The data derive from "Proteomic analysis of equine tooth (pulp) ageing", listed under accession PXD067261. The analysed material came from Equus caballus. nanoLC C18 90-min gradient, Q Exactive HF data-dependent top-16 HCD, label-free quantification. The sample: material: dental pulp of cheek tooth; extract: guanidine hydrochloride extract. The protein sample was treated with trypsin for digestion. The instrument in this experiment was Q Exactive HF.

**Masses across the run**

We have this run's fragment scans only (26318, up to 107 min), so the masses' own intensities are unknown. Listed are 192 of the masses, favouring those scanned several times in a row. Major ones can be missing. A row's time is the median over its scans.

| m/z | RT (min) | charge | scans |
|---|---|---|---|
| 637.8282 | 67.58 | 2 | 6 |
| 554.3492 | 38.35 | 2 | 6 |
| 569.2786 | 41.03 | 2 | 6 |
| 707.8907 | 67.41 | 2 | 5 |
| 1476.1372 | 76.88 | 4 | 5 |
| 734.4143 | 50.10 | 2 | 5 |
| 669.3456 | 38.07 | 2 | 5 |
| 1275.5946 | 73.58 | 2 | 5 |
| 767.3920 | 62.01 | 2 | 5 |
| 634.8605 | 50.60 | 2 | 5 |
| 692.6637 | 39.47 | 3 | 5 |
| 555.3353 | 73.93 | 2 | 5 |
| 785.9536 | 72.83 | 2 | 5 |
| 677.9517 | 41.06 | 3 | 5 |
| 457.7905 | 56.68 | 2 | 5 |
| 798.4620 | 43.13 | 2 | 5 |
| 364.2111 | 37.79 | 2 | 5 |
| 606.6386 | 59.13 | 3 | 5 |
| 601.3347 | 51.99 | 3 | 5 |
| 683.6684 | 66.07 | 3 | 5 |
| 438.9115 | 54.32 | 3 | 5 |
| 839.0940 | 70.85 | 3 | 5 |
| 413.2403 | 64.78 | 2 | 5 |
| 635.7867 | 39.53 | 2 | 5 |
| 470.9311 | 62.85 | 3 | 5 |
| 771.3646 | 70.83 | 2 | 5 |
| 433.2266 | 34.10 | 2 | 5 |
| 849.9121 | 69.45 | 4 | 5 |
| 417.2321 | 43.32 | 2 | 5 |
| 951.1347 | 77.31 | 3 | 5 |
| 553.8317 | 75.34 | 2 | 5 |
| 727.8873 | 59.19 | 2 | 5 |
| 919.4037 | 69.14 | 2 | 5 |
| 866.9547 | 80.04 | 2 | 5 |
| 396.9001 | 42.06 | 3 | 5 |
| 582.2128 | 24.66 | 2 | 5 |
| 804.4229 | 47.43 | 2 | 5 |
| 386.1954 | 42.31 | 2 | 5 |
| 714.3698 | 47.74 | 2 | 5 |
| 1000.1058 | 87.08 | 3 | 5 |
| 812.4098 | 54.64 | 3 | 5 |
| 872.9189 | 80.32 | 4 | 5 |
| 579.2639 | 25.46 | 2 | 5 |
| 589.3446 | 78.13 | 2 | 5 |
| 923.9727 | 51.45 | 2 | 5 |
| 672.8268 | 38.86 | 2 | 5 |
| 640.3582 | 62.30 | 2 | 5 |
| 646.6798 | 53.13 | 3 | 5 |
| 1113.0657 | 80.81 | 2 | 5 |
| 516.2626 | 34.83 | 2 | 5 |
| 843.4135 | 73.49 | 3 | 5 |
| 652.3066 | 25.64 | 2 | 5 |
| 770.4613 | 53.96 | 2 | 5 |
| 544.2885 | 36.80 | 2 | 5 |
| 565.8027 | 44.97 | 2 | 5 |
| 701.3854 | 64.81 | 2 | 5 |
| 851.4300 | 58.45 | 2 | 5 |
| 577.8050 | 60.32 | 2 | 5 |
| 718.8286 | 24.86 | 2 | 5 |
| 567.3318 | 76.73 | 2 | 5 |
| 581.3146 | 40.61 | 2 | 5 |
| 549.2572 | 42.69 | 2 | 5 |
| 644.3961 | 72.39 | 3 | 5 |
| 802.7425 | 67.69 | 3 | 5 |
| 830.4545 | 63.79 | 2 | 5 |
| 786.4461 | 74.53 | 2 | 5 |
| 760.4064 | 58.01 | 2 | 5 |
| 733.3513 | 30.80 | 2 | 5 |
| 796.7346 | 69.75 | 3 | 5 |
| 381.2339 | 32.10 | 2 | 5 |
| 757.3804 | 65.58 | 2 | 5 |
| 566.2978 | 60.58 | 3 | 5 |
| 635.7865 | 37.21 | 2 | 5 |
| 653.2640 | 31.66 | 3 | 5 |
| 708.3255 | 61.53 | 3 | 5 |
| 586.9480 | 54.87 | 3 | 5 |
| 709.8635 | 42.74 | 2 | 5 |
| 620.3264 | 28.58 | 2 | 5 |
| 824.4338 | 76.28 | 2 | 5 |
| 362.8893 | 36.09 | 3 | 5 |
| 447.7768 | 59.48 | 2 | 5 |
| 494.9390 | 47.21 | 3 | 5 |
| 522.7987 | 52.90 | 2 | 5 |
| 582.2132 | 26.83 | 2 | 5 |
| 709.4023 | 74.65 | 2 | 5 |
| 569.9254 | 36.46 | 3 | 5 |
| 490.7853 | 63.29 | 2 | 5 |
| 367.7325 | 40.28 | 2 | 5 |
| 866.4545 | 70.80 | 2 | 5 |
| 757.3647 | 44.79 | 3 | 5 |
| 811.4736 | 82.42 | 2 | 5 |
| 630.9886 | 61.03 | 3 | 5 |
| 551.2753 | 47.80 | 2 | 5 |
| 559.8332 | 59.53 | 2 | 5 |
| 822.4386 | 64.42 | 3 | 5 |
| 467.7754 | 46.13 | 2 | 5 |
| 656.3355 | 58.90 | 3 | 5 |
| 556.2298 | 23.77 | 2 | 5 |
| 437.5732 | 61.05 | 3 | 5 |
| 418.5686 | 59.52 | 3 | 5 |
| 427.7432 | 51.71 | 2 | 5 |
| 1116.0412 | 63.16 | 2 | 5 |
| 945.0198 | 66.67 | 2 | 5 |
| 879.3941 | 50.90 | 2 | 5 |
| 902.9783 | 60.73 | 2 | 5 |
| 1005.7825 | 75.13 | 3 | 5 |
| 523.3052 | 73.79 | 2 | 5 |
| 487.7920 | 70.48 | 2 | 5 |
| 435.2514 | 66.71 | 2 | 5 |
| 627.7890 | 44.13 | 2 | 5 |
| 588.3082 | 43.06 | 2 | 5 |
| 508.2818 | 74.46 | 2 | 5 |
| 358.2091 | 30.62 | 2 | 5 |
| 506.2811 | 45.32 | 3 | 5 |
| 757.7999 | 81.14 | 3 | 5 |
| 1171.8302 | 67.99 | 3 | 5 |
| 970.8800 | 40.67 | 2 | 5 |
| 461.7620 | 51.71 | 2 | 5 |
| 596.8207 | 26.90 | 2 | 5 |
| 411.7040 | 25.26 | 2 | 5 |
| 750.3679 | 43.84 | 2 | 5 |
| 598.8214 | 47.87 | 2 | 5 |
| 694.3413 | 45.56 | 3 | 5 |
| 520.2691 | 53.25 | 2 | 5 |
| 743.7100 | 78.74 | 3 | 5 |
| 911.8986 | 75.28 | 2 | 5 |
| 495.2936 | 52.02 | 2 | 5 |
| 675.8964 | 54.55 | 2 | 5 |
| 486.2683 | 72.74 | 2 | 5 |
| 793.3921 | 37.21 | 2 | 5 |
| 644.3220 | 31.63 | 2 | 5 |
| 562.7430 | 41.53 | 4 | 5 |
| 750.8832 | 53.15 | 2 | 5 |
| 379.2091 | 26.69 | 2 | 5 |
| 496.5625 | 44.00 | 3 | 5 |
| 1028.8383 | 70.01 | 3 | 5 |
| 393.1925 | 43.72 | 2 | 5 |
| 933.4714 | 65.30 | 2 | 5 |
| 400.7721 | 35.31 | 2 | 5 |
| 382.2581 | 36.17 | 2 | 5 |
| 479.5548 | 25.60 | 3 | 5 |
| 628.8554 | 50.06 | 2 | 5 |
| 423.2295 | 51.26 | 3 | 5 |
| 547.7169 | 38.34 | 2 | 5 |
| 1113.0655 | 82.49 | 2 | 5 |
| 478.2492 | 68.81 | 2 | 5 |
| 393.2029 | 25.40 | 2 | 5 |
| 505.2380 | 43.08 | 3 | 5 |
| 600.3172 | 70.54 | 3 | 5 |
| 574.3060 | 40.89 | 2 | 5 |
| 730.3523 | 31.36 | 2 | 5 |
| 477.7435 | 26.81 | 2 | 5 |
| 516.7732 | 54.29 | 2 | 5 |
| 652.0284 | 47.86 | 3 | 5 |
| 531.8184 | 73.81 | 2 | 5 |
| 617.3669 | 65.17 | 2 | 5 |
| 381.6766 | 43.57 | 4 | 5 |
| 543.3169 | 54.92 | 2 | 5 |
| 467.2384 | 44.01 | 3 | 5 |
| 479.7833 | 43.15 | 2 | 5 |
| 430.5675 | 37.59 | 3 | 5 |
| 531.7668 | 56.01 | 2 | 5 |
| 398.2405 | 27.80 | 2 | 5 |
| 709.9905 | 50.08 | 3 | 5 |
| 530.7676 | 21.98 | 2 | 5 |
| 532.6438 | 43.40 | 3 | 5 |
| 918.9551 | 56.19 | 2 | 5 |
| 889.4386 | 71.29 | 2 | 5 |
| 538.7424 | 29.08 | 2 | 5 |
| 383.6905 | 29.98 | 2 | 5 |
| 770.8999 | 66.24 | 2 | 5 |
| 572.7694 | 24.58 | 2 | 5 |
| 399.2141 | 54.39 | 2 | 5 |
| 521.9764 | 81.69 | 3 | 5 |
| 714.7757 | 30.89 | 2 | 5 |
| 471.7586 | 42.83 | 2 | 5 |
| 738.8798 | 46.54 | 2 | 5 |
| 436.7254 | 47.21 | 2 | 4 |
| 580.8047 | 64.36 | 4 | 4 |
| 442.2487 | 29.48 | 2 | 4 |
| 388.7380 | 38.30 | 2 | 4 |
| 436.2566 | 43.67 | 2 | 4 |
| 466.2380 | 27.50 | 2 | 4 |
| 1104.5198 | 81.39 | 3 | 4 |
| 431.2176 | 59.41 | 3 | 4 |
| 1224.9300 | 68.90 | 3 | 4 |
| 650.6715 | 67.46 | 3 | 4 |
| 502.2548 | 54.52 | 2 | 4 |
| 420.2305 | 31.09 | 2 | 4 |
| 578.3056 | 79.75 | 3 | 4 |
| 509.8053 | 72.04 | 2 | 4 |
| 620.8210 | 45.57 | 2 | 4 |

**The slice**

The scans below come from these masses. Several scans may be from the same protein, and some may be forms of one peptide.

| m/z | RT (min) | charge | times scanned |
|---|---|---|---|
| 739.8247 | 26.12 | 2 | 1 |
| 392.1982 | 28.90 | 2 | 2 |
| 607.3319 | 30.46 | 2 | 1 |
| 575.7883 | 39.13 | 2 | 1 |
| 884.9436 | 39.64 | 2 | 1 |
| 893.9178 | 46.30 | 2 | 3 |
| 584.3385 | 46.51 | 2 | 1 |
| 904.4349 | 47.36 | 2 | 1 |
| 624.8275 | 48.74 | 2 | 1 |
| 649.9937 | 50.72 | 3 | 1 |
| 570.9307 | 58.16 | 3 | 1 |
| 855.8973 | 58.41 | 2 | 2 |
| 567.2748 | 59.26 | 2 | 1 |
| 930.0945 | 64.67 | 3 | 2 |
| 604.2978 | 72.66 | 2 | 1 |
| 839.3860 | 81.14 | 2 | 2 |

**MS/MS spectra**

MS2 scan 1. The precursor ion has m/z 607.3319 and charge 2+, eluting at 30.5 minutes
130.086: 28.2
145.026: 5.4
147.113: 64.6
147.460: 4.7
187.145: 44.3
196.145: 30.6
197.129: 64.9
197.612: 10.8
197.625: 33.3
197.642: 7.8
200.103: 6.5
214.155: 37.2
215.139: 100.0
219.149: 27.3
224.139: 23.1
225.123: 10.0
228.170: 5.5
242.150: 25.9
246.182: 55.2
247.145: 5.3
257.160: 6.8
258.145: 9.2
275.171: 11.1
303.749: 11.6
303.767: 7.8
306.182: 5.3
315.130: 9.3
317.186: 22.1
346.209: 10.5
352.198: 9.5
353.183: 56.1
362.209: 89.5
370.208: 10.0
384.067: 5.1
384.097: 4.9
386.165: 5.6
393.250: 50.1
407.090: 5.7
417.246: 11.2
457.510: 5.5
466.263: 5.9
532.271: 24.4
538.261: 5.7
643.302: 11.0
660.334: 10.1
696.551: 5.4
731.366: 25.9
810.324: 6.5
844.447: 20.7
Interpreted peaks:
y1	147.11
y2	275.17
y3	346.21
y4	417.25
y5	532.27
y6	660.33
y7	731.37
y8	844.45
b2	242.15
b3	370.21
y1-NH3	130.09
y2-H2O	257.16
y2-NH3	258.15
y6-NH3	643.30
b2-H2O	224.14
b2-NH3	225.12
b3-H2O	352.20
b3-NH3	353.18
b4-NH3	466.26
a2	214.16
internal AQD	315.13
internal AQDA	386.17
Putative IDs:
1. QLQLAQDAAQK, probability 99%

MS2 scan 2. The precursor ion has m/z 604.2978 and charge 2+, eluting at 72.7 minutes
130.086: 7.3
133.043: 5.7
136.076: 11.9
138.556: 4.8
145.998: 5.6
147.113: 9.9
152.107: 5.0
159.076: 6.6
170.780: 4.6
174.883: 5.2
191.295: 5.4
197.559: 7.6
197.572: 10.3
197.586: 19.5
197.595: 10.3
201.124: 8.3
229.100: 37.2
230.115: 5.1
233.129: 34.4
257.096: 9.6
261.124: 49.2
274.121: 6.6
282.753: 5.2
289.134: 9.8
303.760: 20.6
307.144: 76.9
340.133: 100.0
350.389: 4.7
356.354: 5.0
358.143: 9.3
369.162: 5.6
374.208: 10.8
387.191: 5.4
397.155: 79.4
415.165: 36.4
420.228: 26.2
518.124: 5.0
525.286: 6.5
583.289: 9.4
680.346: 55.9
Interpreted peaks:
y1	147.11
y2	307.14
y3	420.23
y4	583.29
y5	680.35
b2	257.10
b3	358.14
b4	415.17
y1-NH3	130.09
y2-H2O	289.13
b3-H2O	340.13
b4-H2O	397.16
a2	229.10
internal TG	159.08
internal PY-CO	233.13
internal PY	261.12
internal IC(cam)	274.12
internal LPY	374.21
imm. C(cam)	133.04
imm. Y	136.08
Putative IDs:
1. C(pyrocam)LTGLPYIC(cam)K, probability 75%
2. other, probability 25%

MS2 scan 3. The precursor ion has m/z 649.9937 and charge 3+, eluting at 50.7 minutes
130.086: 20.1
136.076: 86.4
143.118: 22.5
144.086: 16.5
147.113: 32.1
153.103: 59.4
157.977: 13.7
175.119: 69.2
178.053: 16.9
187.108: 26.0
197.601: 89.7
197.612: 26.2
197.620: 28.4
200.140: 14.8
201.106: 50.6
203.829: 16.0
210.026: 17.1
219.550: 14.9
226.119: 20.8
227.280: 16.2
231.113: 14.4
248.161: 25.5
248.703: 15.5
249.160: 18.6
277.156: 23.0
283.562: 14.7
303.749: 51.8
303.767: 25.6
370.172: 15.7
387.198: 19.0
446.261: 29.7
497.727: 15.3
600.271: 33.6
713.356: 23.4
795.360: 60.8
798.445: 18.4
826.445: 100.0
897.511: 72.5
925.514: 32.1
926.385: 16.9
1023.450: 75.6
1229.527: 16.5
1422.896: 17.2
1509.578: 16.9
Interpreted peaks:
y1	175.12
y3	387.20
y7	795.36
y8	926.39
y9	1023.45
b5	600.27
b6	713.36
b7	826.45
b8	925.51
y3-NH3	370.17
a7	798.45
a8	897.51
imm. Y	136.08
Putative IDs:
1. RGEQELLVPMSSAYPDR, probability 99%

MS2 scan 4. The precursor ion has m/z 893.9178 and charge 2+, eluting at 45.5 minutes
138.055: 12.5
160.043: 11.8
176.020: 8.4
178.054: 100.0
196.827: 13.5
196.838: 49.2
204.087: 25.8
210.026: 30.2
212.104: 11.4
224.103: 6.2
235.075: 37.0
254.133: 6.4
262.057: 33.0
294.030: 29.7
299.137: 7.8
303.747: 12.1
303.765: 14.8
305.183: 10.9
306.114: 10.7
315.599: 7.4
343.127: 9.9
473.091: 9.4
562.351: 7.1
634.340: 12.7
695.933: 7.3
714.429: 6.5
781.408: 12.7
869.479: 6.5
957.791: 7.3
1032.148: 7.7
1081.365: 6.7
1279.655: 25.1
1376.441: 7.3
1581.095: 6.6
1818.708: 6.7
Interpreted peaks:
y3	305.18
y6	634.34
y7	781.41
y12	1279.66
b2	235.08
b3	306.11
Putative IDs:
1. M(ox)SASDPNSSIFLTDSAK, probability 90%

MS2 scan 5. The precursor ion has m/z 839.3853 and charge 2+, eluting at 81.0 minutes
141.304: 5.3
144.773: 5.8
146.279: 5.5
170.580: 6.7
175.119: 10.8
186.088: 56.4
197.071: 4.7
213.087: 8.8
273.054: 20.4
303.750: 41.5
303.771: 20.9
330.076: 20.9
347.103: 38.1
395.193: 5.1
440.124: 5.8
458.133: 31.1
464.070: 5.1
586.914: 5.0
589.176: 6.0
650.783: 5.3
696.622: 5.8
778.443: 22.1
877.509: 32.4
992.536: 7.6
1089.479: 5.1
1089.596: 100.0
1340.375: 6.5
Interpreted peaks:
y1	175.12
y6	778.44
y7	877.51
y8	992.54
y9	1089.60
b2	273.05
b3	330.08
b4	458.13
b5	589.18
b4-H2O	440.12
internal GQ	186.09
internal PD	213.09
Putative IDs:
1. C(pyrocam)EGQMPDVTFELLR, probability 75%
2. other, probability 25%

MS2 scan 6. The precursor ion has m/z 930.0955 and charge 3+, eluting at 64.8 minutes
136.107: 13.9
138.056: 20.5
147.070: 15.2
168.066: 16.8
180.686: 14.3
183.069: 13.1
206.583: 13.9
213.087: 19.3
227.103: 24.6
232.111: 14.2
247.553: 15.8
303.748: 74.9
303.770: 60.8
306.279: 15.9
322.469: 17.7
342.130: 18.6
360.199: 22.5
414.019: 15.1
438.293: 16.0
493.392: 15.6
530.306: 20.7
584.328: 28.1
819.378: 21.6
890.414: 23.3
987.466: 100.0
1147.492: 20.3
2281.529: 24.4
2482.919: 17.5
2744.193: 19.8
Interpreted peaks:
y3	360.20
y5	530.31
y7	819.38
y8	890.41
y9	987.47
y10	1147.49
b5	584.33
internal DPE	342.13
Putative IDs:
1. ILDELLQTC(cam)VDPEDC(cam)PAC(cam)EVAGQR, probability 90%

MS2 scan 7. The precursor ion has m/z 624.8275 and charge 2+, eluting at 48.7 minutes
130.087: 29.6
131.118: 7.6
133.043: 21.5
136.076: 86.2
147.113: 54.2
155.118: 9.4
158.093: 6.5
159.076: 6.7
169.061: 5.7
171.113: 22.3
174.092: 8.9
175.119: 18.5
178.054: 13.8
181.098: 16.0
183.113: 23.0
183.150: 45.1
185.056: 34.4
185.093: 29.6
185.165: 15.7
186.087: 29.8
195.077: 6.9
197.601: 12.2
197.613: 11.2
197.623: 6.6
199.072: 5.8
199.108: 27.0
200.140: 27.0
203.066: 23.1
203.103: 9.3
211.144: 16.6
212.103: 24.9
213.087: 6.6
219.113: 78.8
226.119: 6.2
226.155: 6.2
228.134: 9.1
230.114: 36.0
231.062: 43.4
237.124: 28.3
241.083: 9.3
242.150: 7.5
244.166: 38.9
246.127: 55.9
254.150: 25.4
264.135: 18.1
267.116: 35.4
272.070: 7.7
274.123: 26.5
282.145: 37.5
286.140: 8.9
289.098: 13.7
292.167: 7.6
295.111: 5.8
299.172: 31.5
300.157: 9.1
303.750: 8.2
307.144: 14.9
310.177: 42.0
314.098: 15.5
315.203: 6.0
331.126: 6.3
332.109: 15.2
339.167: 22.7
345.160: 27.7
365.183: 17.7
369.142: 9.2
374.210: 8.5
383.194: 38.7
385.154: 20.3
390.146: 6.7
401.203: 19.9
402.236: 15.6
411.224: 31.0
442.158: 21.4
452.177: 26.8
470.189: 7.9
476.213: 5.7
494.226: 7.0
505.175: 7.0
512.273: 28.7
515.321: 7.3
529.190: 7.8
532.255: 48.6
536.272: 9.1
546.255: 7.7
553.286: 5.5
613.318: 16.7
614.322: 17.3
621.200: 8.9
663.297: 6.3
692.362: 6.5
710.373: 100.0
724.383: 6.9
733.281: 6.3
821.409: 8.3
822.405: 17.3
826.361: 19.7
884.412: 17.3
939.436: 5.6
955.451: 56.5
Interpreted peaks:
y1	147.11
y2	307.14
y4	532.26
y5	663.30
y6	826.36
y7	939.44
y1-NH3	130.09
a2	185.17
imm. C(cam)	133.04
imm. Y	136.08
Putative IDs:
1. VIPLYMPQC(cam)K, probability 90%
Likely co-fragmented peptide: DDTQC(cam)LANLQPTTTYK [z=3] - b2 231.06, y2 310.18, b3 332.11, y3 411.22, y4 512.27, y5 613.32, y6 710.37, b6 733.28

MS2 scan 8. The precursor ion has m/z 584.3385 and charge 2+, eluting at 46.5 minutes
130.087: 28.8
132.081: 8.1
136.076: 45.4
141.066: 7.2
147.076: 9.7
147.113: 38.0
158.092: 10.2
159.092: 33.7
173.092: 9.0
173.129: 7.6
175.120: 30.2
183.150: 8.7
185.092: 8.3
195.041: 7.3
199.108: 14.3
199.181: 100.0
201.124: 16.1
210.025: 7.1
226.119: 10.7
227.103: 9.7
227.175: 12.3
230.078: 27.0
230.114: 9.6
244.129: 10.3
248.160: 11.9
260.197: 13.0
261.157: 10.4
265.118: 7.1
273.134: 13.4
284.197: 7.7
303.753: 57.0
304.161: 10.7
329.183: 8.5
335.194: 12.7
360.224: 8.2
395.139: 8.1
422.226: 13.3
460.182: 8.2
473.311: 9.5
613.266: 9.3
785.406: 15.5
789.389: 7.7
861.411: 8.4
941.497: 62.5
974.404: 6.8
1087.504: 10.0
Interpreted peaks:
y1	147.11
y2	248.16
y3	335.19
y4	422.23
y7	785.41
y9	941.50
b2	227.18
b3	284.20
y1-NH3	130.09
a2	199.18
internal SL-CO	173.13
internal SL	201.12
internal GVS-H2O	226.12
internal GVS	244.13
imm. Y	136.08
Putative IDs:
1. IIGVSLYSSTK, probability 99%

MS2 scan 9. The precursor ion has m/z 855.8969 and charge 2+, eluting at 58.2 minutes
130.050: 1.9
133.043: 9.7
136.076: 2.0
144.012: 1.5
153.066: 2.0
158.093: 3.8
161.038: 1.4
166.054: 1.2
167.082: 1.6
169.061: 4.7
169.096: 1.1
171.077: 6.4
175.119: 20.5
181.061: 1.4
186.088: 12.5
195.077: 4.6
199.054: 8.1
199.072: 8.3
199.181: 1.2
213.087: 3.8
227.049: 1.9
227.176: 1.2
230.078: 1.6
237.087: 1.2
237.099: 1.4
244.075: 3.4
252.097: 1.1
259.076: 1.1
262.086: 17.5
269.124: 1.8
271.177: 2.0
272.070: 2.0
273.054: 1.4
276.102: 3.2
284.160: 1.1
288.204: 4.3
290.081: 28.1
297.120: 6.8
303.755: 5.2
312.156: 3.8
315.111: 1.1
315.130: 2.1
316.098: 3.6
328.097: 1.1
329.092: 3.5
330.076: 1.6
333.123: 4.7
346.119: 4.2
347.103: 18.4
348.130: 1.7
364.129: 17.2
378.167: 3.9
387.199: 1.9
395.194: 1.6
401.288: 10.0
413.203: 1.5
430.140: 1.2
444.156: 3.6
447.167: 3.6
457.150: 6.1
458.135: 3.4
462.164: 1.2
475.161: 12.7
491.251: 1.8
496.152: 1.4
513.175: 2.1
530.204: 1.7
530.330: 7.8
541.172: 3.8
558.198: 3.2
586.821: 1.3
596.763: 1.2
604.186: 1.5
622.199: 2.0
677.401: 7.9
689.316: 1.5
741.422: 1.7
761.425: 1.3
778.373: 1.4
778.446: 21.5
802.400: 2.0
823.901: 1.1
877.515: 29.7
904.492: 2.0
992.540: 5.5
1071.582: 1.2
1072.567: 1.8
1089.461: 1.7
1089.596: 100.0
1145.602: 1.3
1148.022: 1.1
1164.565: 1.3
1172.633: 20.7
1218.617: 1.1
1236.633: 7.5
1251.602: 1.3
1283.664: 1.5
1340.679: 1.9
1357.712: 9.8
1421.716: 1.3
Interpreted peaks:
y1	175.12
y2	288.20
y3	401.29
y4	530.33
y5	677.40
y6	778.45
y7	877.52
y8	992.54
y9	1089.60
y10	1236.63
y12	1421.72
b2	290.08
b3	347.10
b4	475.16
b5	622.20
y1-NH3	158.09
y2-NH3	271.18
y6-NH3	761.43
y9-H2O	1071.58
y9-NH3	1072.57
y10-CH4SO	1172.63
y10-H2O	1218.62
y12-CH4SO	1357.71
b2-H2O	272.07
b3-H2O	329.09
b4-H2O	457.15
b4-NH3	458.14
b5-CH4SO	558.20
b5-H2O	604.19
a1	133.04
a2	262.09
a4	447.17
precursor-CH4SO^2+	823.90
internal GQ	186.09
internal LL-CO	199.18
internal PD	213.09
internal LL	227.18
internal QM(ox)	276.10
internal EGQ-H2O	297.12
internal PDV	312.16
internal EGQ	315.13
internal GQM(ox)	333.12
internal TFE	378.17
internal PDVT	413.20
internal EGQM(ox)	462.16
internal TFEL	491.25
internal PDVTFE	689.32
Putative IDs:
1. C(cam)EGQM(ox)PDVTFELLR, probability 99%

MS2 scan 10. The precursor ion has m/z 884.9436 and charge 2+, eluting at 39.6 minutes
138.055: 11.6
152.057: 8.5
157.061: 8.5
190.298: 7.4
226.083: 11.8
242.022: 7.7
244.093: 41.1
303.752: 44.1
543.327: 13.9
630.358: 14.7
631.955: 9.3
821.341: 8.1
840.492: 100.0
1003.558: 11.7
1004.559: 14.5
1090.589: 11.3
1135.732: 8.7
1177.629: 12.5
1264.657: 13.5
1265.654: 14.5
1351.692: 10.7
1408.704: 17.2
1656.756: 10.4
Interpreted peaks:
y5	543.33
y6	630.36
y8	840.49
y9	1003.56
y10	1090.59
y11	1177.63
y12	1264.66
y13	1351.69
y14	1408.70
b2-H2O	157.06
b3-H2O	244.09
y9 iso1	1004.56
y12 iso1	1265.65
Putative IDs:
1. SSSVGSSSSYPISPAVTR, probability 99%

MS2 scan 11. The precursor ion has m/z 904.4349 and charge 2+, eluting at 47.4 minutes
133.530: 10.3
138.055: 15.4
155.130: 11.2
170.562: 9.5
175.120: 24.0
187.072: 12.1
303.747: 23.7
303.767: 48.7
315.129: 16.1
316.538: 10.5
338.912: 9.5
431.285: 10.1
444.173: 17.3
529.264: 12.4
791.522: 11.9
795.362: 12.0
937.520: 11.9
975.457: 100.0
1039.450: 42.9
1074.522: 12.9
Interpreted peaks:
y1	175.12
y7	795.36
y9	1039.45
b2	187.07
b3	315.13
b4	444.17
y9-CH4SO	975.46
y10-CH4SO	1074.52
Putative IDs:
1. GEQELLVPM(ox)SSAYPDR, probability 90%

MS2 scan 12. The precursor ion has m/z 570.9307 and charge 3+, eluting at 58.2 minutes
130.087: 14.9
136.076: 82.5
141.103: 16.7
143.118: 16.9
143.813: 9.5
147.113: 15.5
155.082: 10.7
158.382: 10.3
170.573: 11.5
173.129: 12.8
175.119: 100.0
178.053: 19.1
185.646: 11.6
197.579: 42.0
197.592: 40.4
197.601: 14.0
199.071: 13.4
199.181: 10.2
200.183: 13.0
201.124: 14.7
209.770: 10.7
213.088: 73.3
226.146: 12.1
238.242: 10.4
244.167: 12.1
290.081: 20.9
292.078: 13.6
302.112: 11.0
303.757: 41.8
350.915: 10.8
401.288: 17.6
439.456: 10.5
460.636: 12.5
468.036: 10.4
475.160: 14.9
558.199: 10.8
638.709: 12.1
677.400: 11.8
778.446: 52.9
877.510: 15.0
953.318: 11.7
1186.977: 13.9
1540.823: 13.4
Same neutral mass as scan 9, in a different charge state and at about the same time. Shared peaks include that scan's b2, b4, y1, y3, y5, y6 and y7.
Interpreted peaks:
y1	175.12
y3	401.29
y5	677.40
y6	778.45
y7	877.51
b2	290.08
b4	475.16
b5-CH4SO	558.20
Putative IDs:
1. C(cam)EGQM(ox)PDVTFELLR, probability 90%

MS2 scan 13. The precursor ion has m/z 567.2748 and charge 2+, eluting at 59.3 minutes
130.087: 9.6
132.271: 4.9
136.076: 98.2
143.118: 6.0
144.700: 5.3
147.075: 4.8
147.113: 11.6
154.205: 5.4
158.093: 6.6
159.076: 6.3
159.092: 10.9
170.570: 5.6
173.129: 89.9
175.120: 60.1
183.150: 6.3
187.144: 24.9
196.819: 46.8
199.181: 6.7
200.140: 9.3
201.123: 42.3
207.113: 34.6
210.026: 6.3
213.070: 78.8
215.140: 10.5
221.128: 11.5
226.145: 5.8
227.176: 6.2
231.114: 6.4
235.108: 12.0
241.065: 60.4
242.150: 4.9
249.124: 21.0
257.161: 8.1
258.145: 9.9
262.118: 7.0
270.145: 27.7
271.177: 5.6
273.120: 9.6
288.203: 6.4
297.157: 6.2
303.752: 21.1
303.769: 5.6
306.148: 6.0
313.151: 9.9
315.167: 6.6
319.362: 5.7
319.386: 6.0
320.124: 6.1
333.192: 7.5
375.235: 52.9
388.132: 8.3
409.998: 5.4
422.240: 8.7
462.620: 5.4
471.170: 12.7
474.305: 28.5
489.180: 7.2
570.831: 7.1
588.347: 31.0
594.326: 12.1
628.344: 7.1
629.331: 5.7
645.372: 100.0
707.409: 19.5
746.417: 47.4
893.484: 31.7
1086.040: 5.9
Interpreted peaks:
y1	175.12
y2	288.20
y3	375.24
y4	474.31
y5	588.35
y6	645.37
y7	746.42
y8	893.48
b2	241.07
b3	388.13
b4	489.18
y1-NH3	158.09
y2-NH3	271.18
y6-NH3	628.34
b4-H2O	471.17
a2	213.07
internal TG	159.08
internal SI-CO	173.13
internal SI	201.12
internal FT-CO	221.13
internal FT-H2O	231.11
internal FT	249.12
internal TGN	273.12
internal FTG	306.15
Putative IDs:
1. C(pyrocam)PFTGNVSIR, probability 75%
2. other, probability 25%

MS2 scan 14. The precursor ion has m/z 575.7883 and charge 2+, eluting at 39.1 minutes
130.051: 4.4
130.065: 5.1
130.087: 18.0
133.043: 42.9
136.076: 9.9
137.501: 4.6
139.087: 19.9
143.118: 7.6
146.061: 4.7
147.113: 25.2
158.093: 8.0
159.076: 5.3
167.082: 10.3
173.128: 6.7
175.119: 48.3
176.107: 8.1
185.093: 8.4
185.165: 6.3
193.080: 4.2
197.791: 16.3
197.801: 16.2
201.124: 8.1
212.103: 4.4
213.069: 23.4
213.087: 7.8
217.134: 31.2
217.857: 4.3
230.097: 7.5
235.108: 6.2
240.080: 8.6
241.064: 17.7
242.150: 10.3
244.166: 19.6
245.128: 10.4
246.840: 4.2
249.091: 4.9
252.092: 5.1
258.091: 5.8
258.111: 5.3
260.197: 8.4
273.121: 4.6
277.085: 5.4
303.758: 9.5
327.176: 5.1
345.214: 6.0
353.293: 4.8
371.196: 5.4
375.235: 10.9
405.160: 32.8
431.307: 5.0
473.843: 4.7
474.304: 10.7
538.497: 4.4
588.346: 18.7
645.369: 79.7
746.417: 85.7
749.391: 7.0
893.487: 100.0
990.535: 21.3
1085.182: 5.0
Interpreted peaks:
y1	175.12
y3	375.24
y4	474.30
y5	588.35
y6	645.37
y7	746.42
y8	893.49
y9	990.54
b2	258.09
b3	405.16
y1-NH3	158.09
b2-H2O	240.08
a1	133.04
a2	230.10
internal TG	159.08
internal SI-CO	173.13
internal SI	201.12
internal PF-CO	217.13
internal PF	245.13
internal TGN	273.12
Putative IDs:
1. C(cam)PFTGNVSIR, probability 99%

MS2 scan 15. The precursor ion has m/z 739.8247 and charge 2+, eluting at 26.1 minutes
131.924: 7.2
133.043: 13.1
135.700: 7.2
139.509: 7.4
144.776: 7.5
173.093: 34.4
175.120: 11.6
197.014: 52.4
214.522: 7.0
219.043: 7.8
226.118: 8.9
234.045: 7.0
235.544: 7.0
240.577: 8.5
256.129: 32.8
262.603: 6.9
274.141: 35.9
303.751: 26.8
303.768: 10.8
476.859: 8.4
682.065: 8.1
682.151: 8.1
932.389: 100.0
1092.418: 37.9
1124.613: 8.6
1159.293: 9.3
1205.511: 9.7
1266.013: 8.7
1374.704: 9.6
Interpreted peaks:
y1	175.12
y7	932.39
y8	1092.42
y9	1205.51
b2	173.09
b3	274.14
b3-H2O	256.13
internal PQ	226.12
imm. C(cam)	133.04
Putative IDs:
1. TATLC(cam)PQNC(cam)EER, probability 90%

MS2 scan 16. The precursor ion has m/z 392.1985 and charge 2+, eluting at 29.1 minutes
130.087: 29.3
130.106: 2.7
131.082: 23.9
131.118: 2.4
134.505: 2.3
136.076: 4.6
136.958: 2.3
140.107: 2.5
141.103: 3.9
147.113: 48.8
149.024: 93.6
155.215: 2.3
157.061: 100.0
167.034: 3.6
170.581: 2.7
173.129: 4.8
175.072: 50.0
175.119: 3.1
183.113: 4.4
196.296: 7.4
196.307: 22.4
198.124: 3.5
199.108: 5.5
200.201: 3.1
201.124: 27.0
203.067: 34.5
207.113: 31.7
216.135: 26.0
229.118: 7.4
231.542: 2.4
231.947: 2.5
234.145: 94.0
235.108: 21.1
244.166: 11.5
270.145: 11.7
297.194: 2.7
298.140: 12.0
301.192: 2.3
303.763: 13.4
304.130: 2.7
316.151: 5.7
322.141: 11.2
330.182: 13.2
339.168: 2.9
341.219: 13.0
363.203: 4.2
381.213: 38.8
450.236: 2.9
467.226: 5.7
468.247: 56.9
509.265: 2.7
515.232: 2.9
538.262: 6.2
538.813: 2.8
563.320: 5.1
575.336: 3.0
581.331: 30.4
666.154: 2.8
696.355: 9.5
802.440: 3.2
Interpreted peaks:
y1	147.11
y2	234.15
y3	381.21
y4	468.25
y5	581.33
y6	696.36
b2	203.07
b3	316.15
y1-NH3	130.09
y2-H2O	216.14
y3-H2O	363.20
y4-H2O	450.24
y5-H2O	563.32
b3-H2O	298.14
a2	175.07
internal LS-CO	173.13
internal LS-H2O	183.11
internal LS	201.12
internal SF-CO	207.11
internal DL	229.12
internal SF	235.11
internal SFS-H2O	304.13
internal SFS	322.14
Putative IDs:
1. SDLSFSK, probability 99%

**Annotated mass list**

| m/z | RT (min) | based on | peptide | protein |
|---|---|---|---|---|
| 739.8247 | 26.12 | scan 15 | TATLC(cam)PQNC(cam)EER | VWF |
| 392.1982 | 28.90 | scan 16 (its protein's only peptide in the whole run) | SDLSFSK | B2M (rests on one peptide) |
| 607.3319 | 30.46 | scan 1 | QLQLAQDAAQK | PLEC |
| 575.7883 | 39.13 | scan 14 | C(cam)PFTGNVSIR | RPS11 |
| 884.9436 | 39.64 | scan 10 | SSSVGSSSSYPISPAVTR | PLEC |
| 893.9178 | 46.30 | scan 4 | M(ox)SASDPNSSIFLTDSAK | WARS1 |
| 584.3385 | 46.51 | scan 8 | IIGVSLYSSTK | CRYZ |
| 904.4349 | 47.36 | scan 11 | GEQELLVPM(ox)SSAYPDR | A1BG |
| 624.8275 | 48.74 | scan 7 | VIPLYMPQC(cam)K | Enoyl reductase (ER) domain-containing protein (A0A3Q2HYX3) |
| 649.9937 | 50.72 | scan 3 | RGEQELLVPMSSAYPDR | A1BG |
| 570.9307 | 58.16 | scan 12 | C(cam)EGQM(ox)PDVTFELLR | A1BG |
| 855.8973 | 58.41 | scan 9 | C(cam)EGQM(ox)PDVTFELLR | A1BG |
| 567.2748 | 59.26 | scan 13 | C(pyrocam)PFTGNVSIR (uncertain) | RPS11, if the peptide is right |
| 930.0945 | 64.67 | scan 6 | ILDELLQTC(cam)VDPEDC(cam)PAC(cam)EVAGQR | VWF |
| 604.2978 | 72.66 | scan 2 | C(pyrocam)LTGLPYIC(cam)K (uncertain) | MRC2, if the peptide is right |
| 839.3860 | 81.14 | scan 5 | C(pyrocam)EGQMPDVTFELLR (uncertain) | A1BG, if the peptide is right |

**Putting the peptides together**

- Scans 1 and 10: 2 peptides of Plectin (PLEC, A0A5F5PQE5). These scans cover residues 2182-2192 and 4394-4411 of its 4694 residues.
- Scans 3, 9, 11 and 12: 3 peptides of Alpha-1-B glycoprotein (A1BG, F6VJR6). These scans cover residues 248-264 and 433-446 of its 506 residues. Scan 5 may belong here too.
- Scans 6 and 15: 2 peptides of von Willebrand factor (VWF, A0A9L0R734). These scans cover residues 1237-1248 and 1297-1320 of its 2928 residues.